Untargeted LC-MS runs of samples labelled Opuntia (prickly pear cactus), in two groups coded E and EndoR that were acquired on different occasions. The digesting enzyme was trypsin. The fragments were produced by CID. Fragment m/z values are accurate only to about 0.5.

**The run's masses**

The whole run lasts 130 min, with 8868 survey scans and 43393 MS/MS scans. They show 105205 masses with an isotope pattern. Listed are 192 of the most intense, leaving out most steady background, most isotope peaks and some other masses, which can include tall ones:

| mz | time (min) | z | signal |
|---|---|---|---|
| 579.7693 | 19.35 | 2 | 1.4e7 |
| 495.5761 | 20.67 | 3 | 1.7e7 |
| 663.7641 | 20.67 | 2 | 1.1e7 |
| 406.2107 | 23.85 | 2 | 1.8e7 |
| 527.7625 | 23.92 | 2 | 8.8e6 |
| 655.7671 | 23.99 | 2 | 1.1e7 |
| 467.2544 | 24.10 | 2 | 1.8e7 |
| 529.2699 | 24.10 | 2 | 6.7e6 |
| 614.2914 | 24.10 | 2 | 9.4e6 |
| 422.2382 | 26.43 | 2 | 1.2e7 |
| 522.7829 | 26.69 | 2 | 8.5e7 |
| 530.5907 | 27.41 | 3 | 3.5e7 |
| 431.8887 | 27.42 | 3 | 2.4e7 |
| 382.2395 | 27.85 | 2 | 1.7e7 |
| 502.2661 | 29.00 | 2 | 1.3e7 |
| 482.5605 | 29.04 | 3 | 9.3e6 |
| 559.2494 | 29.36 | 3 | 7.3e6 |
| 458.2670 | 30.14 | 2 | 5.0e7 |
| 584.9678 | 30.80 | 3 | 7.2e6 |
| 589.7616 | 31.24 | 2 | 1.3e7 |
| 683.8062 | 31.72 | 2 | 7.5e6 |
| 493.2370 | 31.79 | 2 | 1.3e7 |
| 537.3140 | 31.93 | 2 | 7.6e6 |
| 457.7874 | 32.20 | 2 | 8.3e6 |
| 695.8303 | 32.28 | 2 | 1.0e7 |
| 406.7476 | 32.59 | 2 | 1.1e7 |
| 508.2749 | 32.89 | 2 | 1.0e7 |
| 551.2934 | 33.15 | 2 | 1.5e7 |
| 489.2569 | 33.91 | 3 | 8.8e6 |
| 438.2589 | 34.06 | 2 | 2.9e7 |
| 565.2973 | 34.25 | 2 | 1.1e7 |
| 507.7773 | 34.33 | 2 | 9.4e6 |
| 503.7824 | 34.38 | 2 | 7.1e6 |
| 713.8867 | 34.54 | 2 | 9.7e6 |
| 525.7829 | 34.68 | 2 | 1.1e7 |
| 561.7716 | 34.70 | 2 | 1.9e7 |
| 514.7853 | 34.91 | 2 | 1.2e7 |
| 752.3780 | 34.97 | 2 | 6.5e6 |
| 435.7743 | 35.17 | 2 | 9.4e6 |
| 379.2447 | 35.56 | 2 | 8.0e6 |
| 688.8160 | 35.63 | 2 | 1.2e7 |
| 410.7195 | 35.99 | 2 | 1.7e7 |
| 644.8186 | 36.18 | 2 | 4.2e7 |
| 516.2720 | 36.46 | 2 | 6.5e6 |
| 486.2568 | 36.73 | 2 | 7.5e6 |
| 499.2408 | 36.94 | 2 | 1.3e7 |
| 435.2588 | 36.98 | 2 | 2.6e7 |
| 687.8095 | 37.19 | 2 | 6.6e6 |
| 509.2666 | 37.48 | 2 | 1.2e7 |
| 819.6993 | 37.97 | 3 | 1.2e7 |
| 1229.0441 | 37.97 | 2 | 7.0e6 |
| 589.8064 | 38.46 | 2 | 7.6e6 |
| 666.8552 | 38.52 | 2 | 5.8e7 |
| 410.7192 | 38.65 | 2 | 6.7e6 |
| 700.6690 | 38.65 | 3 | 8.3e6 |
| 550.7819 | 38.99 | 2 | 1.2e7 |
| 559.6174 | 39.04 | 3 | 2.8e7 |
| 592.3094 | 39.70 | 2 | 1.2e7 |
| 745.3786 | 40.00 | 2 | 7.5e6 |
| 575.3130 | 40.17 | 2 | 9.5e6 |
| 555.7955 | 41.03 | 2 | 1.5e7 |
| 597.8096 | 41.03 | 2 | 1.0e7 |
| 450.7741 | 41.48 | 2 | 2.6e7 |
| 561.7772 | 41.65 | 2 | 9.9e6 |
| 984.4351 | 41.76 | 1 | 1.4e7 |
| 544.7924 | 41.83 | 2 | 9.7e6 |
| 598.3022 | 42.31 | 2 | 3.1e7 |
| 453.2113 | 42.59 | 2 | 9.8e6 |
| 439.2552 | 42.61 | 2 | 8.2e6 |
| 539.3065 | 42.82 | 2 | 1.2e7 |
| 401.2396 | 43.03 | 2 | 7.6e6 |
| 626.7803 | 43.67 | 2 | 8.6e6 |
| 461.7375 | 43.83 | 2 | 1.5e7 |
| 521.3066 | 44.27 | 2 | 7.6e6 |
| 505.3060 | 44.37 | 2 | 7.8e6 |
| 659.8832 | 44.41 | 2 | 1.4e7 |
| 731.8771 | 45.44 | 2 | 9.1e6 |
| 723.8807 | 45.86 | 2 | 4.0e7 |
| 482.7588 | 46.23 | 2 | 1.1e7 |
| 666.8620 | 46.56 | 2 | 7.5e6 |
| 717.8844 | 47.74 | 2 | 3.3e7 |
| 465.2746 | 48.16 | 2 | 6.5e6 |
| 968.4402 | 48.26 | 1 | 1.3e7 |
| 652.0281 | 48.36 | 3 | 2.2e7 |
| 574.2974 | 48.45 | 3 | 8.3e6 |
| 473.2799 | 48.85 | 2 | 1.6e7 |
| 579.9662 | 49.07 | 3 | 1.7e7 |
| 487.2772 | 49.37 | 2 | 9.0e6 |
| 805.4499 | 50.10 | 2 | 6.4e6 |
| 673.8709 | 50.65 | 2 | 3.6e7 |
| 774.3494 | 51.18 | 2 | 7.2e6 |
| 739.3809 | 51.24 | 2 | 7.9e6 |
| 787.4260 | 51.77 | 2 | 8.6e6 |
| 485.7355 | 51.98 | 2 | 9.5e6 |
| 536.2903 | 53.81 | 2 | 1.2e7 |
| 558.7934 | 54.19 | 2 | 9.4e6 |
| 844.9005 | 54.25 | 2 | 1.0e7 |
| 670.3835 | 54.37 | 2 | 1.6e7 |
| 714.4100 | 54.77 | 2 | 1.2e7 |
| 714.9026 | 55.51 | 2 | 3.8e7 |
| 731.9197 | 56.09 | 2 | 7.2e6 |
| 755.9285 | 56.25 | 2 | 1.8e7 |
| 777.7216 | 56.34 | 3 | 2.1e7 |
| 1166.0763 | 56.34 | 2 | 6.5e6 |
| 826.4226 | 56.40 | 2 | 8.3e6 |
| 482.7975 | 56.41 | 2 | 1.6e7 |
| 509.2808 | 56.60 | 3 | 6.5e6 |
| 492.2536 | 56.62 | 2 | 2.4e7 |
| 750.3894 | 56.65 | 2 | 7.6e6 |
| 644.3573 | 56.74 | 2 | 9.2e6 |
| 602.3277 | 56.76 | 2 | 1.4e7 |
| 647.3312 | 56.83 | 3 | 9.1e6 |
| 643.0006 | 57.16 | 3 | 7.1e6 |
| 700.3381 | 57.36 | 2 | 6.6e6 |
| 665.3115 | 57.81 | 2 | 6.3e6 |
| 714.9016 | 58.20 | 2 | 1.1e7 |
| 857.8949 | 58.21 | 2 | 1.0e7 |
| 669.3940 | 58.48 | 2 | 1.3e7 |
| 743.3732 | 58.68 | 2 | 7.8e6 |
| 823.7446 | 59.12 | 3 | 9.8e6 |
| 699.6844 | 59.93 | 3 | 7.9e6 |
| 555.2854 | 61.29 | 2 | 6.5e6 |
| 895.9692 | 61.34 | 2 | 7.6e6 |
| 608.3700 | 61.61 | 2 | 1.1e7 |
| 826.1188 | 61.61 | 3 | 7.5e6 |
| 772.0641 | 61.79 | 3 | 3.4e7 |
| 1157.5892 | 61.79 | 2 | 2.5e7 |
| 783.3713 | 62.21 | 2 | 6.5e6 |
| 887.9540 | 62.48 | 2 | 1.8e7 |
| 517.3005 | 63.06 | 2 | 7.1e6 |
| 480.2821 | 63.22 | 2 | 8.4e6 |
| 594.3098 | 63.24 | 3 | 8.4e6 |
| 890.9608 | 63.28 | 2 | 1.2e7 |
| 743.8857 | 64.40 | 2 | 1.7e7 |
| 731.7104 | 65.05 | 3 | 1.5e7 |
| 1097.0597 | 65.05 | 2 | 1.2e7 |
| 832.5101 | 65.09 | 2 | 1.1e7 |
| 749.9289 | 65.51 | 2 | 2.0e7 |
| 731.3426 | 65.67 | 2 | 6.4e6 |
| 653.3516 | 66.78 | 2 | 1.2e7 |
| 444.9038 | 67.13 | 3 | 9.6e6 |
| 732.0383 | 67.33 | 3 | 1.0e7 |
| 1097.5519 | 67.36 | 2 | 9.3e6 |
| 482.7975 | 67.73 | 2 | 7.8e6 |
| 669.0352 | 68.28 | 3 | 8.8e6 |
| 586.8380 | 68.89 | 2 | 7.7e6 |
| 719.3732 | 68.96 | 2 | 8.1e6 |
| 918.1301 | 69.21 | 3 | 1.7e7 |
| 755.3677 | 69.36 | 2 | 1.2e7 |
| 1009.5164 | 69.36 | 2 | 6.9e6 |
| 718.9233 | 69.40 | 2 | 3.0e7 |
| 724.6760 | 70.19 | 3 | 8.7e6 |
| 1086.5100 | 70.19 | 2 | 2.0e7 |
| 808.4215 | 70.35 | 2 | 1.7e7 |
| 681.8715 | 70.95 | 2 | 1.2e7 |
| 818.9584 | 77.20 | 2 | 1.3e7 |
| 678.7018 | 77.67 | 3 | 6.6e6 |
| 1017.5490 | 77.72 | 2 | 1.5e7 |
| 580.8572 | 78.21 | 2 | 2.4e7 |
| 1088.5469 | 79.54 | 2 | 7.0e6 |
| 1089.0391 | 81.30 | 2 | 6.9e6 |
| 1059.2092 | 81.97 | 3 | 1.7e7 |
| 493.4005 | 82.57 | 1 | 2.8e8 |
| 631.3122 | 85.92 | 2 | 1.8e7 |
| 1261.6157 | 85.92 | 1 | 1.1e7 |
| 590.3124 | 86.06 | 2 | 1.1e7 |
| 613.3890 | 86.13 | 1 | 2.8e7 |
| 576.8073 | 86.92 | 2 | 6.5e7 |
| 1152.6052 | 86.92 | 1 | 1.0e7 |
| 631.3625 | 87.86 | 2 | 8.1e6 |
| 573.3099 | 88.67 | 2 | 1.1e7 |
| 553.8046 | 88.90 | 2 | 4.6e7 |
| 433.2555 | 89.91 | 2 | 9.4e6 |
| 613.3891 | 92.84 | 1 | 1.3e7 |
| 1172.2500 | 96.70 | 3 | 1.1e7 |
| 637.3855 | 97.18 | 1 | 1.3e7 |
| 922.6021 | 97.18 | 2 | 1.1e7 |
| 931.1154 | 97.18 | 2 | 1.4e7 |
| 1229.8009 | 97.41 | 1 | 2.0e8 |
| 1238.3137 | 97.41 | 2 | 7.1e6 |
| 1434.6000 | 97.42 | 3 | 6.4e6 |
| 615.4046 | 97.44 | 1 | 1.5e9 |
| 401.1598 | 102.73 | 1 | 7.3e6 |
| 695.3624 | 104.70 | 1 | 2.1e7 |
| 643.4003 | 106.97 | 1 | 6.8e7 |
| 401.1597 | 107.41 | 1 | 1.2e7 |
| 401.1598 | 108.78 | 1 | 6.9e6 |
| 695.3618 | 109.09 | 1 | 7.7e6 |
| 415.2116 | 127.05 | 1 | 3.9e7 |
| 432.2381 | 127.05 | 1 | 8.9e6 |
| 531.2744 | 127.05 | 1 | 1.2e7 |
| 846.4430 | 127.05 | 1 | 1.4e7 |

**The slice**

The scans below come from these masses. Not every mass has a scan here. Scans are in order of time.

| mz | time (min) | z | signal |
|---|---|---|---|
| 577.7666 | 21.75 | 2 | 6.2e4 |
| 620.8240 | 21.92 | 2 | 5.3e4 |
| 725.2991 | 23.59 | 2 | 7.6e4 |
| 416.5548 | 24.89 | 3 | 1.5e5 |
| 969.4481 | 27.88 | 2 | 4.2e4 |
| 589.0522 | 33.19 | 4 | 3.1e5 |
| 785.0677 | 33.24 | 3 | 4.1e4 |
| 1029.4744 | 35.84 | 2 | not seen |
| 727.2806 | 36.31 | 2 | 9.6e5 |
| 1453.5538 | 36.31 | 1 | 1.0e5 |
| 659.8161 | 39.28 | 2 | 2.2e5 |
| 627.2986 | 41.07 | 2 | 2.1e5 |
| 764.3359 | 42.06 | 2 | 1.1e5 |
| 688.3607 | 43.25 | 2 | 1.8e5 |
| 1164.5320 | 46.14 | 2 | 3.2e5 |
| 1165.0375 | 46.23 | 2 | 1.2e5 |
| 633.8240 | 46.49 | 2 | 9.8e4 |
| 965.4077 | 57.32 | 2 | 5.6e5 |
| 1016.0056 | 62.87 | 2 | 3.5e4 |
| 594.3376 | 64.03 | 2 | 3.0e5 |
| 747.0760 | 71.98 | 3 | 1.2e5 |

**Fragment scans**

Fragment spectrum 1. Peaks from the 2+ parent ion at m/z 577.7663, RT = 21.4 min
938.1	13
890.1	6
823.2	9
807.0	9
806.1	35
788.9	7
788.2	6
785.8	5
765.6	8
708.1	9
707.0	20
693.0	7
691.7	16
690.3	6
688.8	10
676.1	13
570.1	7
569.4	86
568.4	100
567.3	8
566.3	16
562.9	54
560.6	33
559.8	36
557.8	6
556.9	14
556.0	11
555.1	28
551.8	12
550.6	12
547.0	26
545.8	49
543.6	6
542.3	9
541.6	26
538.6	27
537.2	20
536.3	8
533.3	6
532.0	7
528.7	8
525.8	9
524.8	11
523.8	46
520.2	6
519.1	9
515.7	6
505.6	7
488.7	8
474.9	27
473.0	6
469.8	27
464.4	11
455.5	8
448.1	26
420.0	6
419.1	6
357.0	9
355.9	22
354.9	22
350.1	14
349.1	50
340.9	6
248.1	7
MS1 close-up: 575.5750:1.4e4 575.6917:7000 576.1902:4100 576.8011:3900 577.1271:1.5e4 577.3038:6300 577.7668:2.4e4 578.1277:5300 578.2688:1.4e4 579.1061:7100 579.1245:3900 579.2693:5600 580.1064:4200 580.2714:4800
Explained peaks: {"248.1": "y(2)", "349.1": "y(3)", "448.1": "y(4)", "676.1": "y(6)", "823.2": "y(7)", "938.1": "y(8)", "469.8": "y(8)²⁺", "707.0": "b(6)", "806.1": "b(7)", "788.2": "b(7)-H2O", "568.4": "precursor-H2O²⁺", "350.1": "y(3) M+1", "708.1": "b(6) M+1", "807.0": "b(7) M+1"}
Possible identities:
#1 DTDM[Oxidation]EVVTTK (0.99)

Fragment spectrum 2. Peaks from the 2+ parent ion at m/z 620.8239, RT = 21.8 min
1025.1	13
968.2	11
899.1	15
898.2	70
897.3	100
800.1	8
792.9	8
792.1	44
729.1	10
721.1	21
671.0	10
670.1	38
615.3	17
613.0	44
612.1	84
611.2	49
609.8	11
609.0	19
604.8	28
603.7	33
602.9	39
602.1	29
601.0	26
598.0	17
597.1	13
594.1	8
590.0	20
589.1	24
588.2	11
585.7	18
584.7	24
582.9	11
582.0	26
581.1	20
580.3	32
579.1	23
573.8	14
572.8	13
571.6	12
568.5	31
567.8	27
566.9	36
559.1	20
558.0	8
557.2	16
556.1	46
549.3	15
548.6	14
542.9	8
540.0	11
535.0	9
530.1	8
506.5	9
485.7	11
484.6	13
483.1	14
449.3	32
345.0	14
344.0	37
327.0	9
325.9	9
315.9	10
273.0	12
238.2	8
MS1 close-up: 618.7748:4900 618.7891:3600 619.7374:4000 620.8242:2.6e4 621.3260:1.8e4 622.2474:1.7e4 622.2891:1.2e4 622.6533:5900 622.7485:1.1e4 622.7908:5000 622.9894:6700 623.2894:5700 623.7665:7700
Explained peaks: {"530.1": "y(4)", "601.0": "y(5)", "729.1": "y(6)", "800.1": "y(7)", "897.3": "y(8)", "449.3": "y(8)²⁺", "484.6": "y(9)²⁺", "548.6": "y(10)²⁺", "273.0": "b(3)", "344.0": "b(4)", "325.9": "b(4)-H2O", "327.0": "b(4)-NH3", "315.9": "a(4)", "898.2": "y(8) M+1"}
Possible identities:
#1 GSQAPAQAQNLR (0.99)

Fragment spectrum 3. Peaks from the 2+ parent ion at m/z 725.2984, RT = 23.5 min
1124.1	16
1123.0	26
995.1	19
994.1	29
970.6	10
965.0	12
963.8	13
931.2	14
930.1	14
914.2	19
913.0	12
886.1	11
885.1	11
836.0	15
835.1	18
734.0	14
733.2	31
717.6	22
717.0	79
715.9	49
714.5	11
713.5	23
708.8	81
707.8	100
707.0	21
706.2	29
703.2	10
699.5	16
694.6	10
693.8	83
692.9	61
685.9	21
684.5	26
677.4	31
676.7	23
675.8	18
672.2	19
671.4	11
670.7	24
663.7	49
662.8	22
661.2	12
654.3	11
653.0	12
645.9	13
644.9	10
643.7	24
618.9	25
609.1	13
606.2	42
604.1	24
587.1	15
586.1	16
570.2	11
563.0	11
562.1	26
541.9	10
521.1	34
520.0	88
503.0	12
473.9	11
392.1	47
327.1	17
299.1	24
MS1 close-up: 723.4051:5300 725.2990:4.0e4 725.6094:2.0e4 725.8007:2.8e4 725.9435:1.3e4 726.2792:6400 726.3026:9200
Explained peaks: {"392.1": "y(3)", "520.0": "y(4)", "618.9": "y(5)", "733.2": "y(6)", "994.1": "y(8)", "1123.0": "y(9)", "562.1": "y(9)²⁺", "643.7": "y(10)²⁺", "327.1": "b(2)", "717.0": "b(5)", "930.1": "b(7)", "503.0": "y(4)-NH3", "541.9": "a(4)", "715.9": "precursor-H2O²⁺", "521.1": "y(4) M+1", "734.0": "y(6) M+1", "995.1": "y(8) M+1", "1124.1": "y(9) M+1"}
Possible identities:
#1 YYENM[Oxidation]NVQC[Carbamidomethyl]GR (0.99)

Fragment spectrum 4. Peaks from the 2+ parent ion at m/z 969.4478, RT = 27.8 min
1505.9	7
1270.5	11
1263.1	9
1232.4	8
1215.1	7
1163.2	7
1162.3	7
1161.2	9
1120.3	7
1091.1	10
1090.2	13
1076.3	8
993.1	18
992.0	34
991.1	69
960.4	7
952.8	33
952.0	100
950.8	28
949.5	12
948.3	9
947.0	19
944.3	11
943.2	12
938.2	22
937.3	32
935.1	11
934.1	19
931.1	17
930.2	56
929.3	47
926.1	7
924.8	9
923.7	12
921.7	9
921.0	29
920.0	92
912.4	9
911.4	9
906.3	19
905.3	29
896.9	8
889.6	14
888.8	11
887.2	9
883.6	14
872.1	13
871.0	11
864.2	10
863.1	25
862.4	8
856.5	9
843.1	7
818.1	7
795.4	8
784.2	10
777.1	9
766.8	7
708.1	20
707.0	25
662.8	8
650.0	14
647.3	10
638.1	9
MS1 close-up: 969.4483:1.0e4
Explained peaks: {"650.0": "y(7)", "707.0": "y(8)", "863.1": "y(10)", "934.1": "y(11)", "991.1": "y(12)", "1090.2": "y(13)", "1161.2": "y(14)", "818.1": "y(18)²⁺", "777.1": "b(7)", "947.0": "b(9)", "930.2": "b(9)-NH3", "864.2": "y(10) M+1", "931.1": "b(9)-NH3 M+1", "935.1": "y(11) M+1", "992.0": "y(12) M+1", "1091.1": "y(13) M+1", "1162.3": "y(14) M+1"}
Possible identities:
#1 M[Oxidation]VGENTEAVGAGVGGGTSSNK (0.90)

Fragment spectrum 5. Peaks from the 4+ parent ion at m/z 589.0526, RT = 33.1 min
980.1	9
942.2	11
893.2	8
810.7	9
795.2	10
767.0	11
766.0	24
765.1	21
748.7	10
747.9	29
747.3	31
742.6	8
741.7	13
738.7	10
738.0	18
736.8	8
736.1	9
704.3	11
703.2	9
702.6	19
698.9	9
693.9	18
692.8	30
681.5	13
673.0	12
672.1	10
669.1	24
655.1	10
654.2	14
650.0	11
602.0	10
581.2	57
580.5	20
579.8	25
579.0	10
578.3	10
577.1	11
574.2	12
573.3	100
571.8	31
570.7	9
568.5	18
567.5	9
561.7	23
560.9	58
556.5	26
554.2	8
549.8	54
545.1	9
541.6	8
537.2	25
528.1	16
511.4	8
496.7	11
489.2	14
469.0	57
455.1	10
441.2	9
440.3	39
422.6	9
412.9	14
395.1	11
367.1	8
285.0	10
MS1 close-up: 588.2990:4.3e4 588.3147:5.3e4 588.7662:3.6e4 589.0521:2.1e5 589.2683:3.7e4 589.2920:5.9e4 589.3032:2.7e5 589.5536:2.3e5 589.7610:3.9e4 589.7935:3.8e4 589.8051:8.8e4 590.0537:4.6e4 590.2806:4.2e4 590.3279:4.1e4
Explained peaks: {"440.3": "y(7)²⁺", "469.0": "y(12)³⁺", "738.0": "b(13)²⁺", "654.2": "y(5) or y(11)²⁺", "703.2": "y(12)²⁺ or b(6)-NH3"}
Possible identities:
#1 [Acetyl]-AYAM[Oxidation]KPTKPGLEEPQEQIHK (0.95)

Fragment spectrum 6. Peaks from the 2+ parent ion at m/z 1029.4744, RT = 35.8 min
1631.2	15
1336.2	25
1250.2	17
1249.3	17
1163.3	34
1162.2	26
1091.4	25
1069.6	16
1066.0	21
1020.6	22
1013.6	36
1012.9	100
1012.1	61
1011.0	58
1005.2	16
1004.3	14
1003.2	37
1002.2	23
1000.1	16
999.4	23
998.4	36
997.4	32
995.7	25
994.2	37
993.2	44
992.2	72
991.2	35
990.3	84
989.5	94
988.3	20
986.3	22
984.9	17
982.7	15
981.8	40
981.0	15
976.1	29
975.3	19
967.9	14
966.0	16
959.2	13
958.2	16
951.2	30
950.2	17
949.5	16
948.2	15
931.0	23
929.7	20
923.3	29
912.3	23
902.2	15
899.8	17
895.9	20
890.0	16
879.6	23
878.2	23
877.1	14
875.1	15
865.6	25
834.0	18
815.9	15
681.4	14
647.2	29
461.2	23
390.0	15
Explained peaks: {"390.0": "y(4)", "461.2": "y(5)", "647.2": "y(7)", "877.1": "y(9)", "992.2": "y(10)", "1162.2": "y(12)", "1249.3": "y(13)", "1336.2": "y(14)", "815.9": "y(16)²⁺", "929.7": "y(18)²⁺", "895.9": "b(8)", "1066.0": "b(10)", "975.3": "y(10)-NH3", "878.2": "b(8)-H2O", "1163.3": "b(11)-H2O", "993.2": "y(10) M+1"}
Possible identities:
#1 AQEVM[Oxidation]M[Oxidation]SSGIDTESVATAAK (0.99)

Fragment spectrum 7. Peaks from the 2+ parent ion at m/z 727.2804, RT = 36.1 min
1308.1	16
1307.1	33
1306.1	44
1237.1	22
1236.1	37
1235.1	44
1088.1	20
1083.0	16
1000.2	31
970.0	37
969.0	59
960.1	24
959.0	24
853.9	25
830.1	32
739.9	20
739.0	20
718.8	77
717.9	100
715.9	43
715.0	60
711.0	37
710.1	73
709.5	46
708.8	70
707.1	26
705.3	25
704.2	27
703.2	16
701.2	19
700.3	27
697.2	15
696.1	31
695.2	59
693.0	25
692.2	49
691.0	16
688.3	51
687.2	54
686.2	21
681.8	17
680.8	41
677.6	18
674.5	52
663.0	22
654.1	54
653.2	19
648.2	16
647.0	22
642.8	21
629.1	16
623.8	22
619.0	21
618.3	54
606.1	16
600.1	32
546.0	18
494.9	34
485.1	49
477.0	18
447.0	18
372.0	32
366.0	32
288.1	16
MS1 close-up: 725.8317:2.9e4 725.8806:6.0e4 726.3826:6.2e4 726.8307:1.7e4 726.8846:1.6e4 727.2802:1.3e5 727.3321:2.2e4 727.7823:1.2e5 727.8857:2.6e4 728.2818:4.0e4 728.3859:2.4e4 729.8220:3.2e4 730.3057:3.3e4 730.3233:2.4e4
Explained peaks: {"366.0": "y(3)", "494.9": "y(4)", "623.8": "y(5)", "739.0": "y(6)", "853.9": "y(7)", "969.0": "y(8)", "600.1": "b(5)", "715.0": "b(6)", "830.1": "b(7)", "959.0": "b(8)", "1088.1": "b(9)", "1235.1": "b(10)", "1306.1": "b(11)", "717.9": "precursor-H2O²⁺", "970.0": "y(8) M+1", "1236.1": "b(10) M+1", "1307.1": "b(11) M+1"}
Possible identities:
#1 IEEIDDDEEM[Oxidation]AE (0.99)

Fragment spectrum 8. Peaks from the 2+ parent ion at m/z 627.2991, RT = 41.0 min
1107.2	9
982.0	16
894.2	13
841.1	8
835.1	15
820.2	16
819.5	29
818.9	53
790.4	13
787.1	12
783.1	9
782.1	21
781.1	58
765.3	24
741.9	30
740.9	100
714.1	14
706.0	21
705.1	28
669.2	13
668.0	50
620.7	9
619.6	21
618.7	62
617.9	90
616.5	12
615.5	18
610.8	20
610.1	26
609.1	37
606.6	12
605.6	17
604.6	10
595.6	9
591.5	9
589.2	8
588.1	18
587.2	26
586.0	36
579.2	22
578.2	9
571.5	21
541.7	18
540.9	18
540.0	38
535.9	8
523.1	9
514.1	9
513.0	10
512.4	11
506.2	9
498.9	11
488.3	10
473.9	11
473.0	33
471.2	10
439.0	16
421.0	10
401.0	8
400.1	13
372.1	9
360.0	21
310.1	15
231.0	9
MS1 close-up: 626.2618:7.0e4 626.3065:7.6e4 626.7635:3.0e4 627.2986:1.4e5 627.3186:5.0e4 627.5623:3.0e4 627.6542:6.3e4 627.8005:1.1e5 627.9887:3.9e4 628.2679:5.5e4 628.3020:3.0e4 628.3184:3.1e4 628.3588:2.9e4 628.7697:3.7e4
Explained peaks: {"310.1": "y(2)", "439.0": "y(3)", "540.0": "y(4)", "668.0": "y(5)", "781.1": "y(6)", "894.2": "y(7)", "231.0": "b(2)", "360.0": "b(3)", "473.0": "b(4)", "586.0": "b(5)", "714.1": "b(6)", "1107.2": "b(9)", "421.0": "y(3)-H2O", "523.1": "y(4)-NH3", "617.9": "precursor-H2O²⁺", "473.9": "b(4) M+1", "540.9": "y(4) M+1", "669.2": "y(5) M+1", "782.1": "y(6) M+1"}
Possible identities:
#1 DDELLQTEYK (0.99)

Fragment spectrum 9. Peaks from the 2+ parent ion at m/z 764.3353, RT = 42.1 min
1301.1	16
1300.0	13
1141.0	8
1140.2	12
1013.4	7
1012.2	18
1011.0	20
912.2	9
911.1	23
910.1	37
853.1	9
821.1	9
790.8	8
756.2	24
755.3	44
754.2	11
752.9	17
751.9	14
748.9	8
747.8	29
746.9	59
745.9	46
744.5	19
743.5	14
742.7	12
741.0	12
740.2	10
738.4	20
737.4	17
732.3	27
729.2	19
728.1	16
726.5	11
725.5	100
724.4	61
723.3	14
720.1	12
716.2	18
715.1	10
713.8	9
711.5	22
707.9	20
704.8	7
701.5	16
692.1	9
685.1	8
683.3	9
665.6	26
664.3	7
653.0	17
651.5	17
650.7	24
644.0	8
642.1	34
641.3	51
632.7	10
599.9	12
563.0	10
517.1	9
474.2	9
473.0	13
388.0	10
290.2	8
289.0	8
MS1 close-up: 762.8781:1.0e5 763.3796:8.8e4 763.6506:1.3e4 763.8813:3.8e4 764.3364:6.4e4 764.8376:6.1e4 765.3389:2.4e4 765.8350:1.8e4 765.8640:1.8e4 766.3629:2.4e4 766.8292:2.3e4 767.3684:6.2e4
Explained peaks: {"653.0": "y(5)", "853.1": "y(7)", "910.1": "y(8)", "1011.0": "y(9)", "1140.2": "y(10)", "650.7": "y(11)²⁺", "388.0": "b(3)", "517.1": "b(4)", "599.9": "b(5)-H2O", "755.3": "precursor-H2O²⁺", "911.1": "y(8) M+1", "1141.0": "y(10) M+1"}
Possible identities:
#1 LNC[Carbamidomethyl]ETGSLDDEFK (0.99)

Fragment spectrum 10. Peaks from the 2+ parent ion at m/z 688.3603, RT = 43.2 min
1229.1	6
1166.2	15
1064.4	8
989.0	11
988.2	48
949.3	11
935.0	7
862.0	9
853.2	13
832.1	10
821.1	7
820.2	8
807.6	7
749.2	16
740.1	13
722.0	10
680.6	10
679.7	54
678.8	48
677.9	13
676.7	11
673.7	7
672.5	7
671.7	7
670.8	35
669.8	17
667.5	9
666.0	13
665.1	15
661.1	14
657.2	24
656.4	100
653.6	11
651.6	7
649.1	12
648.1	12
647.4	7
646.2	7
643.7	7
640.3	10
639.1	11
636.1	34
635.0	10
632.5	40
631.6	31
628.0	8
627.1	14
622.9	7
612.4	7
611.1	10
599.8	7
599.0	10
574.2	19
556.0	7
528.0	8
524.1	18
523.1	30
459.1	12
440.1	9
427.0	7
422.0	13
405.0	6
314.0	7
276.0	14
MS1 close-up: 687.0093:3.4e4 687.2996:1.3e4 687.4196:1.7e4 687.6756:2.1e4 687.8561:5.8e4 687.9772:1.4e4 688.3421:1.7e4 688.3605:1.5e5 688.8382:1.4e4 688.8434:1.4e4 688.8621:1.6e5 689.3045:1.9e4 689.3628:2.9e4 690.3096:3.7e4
Explained peaks: {"422.0": "y(3)", "523.1": "y(4)", "636.1": "y(5)", "749.2": "y(6)", "820.2": "y(7)", "949.3": "y(8)", "631.6": "y(11)²⁺", "427.0": "b(4)", "556.0": "b(5)", "627.1": "b(6)", "740.1": "b(7)", "853.2": "b(8)", "276.0": "y(2)-H2O", "405.0": "y(3)-NH3", "574.2": "y(10)-H2O²⁺", "528.0": "a(5)", "1064.4": "y(9) or b(10)-H2O", "628.0": "b(6) M+1"}
Possible identities:
#1 LPTDEALLTQM[Oxidation]K (0.99)

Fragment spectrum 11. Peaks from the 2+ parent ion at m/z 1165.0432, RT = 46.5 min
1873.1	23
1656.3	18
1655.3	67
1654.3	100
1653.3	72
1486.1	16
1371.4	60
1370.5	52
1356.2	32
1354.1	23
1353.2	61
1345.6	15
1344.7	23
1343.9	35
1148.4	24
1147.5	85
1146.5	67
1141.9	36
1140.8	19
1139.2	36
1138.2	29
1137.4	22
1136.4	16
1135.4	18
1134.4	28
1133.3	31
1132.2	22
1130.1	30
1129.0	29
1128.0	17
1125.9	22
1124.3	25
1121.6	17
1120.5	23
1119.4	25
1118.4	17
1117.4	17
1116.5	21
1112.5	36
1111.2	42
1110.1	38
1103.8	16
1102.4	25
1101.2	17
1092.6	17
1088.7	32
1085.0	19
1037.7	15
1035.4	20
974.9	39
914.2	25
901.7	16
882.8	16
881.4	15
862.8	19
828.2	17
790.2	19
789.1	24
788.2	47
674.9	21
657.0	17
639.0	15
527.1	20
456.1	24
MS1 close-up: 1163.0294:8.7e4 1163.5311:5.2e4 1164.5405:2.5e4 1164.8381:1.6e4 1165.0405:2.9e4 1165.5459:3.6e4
Explained peaks: {"456.1": "y(4)", "527.1": "y(5)", "1112.5": "y(11)", "1356.2": "y(13)", "862.8": "y(17)²⁺", "1035.4": "y(20)²⁺", "674.9": "b(6)", "657.0": "b(6)-H2O"}
Possible identities:
#1 EEEESAPAEDEDTGAQIAPIVK as its M+1 isotope (0.65)

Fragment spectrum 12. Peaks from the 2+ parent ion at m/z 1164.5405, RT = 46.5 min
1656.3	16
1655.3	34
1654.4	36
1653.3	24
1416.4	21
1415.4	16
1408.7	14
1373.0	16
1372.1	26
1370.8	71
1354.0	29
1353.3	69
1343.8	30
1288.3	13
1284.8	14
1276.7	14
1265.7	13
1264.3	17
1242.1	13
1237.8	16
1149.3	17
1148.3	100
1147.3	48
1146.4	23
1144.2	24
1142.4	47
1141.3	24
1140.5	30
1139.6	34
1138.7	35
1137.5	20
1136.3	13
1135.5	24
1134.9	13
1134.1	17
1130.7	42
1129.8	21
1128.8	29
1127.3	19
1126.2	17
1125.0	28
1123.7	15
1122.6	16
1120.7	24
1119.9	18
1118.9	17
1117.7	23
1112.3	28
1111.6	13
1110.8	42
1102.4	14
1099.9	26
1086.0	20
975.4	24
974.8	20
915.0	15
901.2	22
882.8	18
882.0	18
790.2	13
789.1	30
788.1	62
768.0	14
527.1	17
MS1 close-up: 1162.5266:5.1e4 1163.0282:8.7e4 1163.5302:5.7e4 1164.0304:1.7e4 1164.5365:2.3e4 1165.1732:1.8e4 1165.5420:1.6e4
Explained peaks: {"527.1": "y(5)"}
Possible identities:
#1 EEEESAPAEDEDTGAQIAPIVK (0.90)

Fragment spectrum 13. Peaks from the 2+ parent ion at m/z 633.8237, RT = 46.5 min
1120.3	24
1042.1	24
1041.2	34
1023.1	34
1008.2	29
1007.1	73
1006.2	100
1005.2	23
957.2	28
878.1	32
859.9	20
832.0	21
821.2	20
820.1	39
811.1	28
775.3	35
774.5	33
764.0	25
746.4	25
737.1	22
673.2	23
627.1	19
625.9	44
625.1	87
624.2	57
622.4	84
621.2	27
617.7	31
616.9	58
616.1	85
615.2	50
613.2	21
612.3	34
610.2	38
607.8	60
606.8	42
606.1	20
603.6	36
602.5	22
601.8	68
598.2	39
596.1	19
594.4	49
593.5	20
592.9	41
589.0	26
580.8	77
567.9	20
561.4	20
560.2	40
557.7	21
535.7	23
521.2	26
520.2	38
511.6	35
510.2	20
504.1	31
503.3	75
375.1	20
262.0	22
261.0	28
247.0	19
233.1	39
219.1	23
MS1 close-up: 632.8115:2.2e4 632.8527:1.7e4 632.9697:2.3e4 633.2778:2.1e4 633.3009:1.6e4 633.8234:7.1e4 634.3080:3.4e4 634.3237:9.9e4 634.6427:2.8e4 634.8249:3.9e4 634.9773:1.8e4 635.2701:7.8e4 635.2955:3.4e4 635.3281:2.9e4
Explained peaks: {"375.1": "y(3)", "503.3": "y(4)", "673.2": "y(6)", "820.1": "y(7)", "1006.2": "y(9)", "560.2": "y(10)²⁺", "261.0": "b(2)", "1120.3": "b(10)", "233.1": "a(2)", "504.1": "y(4) M+1", "821.2": "y(7) M+1", "1007.1": "y(9) M+1"}
Possible identities:
#1 FLGEM[Oxidation]AVQLDK (0.99)

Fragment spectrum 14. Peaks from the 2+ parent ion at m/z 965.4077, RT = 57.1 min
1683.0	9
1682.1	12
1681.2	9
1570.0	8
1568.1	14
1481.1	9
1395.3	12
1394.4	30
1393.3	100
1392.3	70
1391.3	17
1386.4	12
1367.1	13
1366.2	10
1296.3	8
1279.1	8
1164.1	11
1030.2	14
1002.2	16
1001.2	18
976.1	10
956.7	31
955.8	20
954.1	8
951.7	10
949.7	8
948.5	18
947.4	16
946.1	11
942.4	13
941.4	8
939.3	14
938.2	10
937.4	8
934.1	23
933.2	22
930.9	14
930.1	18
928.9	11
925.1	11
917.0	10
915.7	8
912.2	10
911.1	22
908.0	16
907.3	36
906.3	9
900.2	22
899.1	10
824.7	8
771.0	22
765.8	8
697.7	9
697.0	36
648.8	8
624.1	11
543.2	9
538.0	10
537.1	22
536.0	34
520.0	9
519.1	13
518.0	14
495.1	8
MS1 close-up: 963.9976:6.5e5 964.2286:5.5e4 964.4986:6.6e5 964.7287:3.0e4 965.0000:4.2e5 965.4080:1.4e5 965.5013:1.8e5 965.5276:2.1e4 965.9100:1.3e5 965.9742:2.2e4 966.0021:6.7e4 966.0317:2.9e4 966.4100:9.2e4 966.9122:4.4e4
Explained peaks: {"495.1": "y(4)", "624.1": "y(5)", "771.0": "y(6)", "900.2": "y(7)", "1001.2": "y(8)", "1164.1": "y(9)", "1366.2": "y(11)", "765.8": "b(7)", "1030.2": "b(9)", "911.1": "b(8)-H2O", "536.0": "a(5)", "912.2": "b(8)-H2O M+1"}
Possible identities:
#1 TM[Oxidation]ISDSDYTEFENFSK (0.98)

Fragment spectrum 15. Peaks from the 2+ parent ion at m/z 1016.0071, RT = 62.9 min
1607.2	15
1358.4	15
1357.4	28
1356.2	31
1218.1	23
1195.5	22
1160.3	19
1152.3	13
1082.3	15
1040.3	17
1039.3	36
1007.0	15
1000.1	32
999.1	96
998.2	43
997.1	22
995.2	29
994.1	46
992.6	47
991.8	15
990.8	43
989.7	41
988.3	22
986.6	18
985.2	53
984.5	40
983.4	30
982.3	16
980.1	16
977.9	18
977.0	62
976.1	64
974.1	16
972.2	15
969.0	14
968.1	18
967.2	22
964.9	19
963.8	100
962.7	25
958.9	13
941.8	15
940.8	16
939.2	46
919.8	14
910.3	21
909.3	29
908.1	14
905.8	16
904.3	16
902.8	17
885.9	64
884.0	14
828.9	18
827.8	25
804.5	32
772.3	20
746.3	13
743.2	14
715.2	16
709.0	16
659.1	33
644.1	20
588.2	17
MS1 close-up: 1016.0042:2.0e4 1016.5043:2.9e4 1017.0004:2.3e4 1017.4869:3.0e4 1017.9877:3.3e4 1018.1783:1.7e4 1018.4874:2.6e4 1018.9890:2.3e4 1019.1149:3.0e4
Explained peaks: {"588.2": "y(6)", "659.1": "y(7)", "772.3": "y(8)", "1039.3": "y(11)", "958.9": "y(19)²⁺", "992.6": "b(9)", "1007.0": "precursor-H2O²⁺", "1040.3": "y(11) M+1"}
Possible identities:
#1 NDM[Oxidation]PC[Carbamidomethyl]GSTIGPILASGVGIR (0.90)

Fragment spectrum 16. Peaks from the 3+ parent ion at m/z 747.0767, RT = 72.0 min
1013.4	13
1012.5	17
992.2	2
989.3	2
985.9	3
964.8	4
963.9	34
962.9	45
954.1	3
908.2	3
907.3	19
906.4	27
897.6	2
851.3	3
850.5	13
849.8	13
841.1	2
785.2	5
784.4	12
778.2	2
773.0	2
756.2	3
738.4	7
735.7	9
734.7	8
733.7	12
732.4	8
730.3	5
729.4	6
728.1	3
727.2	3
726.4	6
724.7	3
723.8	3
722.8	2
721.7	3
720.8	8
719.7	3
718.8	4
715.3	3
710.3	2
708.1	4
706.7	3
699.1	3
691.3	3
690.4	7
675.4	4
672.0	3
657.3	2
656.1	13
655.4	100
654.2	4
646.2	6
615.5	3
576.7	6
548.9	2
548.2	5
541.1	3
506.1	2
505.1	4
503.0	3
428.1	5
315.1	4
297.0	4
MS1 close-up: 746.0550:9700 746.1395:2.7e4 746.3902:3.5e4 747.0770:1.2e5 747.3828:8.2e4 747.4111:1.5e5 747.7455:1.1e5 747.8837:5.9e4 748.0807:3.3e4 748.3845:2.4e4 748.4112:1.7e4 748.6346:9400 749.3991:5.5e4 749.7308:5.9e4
Explained peaks: {"733.7": "y(15)²⁺", "784.4": "y(16)²⁺", "849.8": "y(17)²⁺", "906.4": "y(18)²⁺", "962.9": "y(19)²⁺", "1012.5": "y(20)²⁺", "315.1": "b(3)", "655.4": "b(6)-NH3", "732.4": "b(14)-H2O²⁺"}
Possible identities:
#1 NTVIIMTSNLGAEHLLSGLAGK (0.90)

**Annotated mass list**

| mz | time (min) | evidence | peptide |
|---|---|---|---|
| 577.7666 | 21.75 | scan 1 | DTDM[Oxidation]EVVTTK |
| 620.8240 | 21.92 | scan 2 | GSQAPAQAQNLR |
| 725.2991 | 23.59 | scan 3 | YYENM[Oxidation]NVQC[Carbamidomethyl]GR |
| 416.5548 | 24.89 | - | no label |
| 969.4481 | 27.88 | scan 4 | M[Oxidation]VGENTEAVGAGVGGGTSSNK |
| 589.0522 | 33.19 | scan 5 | [Acetyl]-AYAM[Oxidation]KPTKPGLEEPQEQIHK |
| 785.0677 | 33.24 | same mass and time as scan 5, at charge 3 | [Acetyl]-AYAM[Oxidation]KPTKPGLEEPQEQIHK |
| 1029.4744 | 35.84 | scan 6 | AQEVM[Oxidation]M[Oxidation]SSGIDTESVATAAK |
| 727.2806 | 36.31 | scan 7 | IEEIDDDEEM[Oxidation]AE |
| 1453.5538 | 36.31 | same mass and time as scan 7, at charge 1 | IEEIDDDEEM[Oxidation]AE |
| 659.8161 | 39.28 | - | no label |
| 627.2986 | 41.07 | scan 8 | DDELLQTEYK |
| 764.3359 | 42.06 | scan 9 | LNC[Carbamidomethyl]ETGSLDDEFK |
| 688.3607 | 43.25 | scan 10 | LPTDEALLTQM[Oxidation]K |
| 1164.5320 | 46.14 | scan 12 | EEEESAPAEDEDTGAQIAPIVK |
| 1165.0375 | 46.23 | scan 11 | EEEESAPAEDEDTGAQIAPIVK as its M+1 isotope (uncertain) |
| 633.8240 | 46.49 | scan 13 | FLGEM[Oxidation]AVQLDK |
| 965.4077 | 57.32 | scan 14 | TM[Oxidation]ISDSDYTEFENFSK |
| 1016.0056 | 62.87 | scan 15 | NDM[Oxidation]PC[Carbamidomethyl]GSTIGPILASGVGIR |
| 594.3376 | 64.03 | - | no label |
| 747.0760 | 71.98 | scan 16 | NTVIIMTSNLGAEHLLSGLAGK |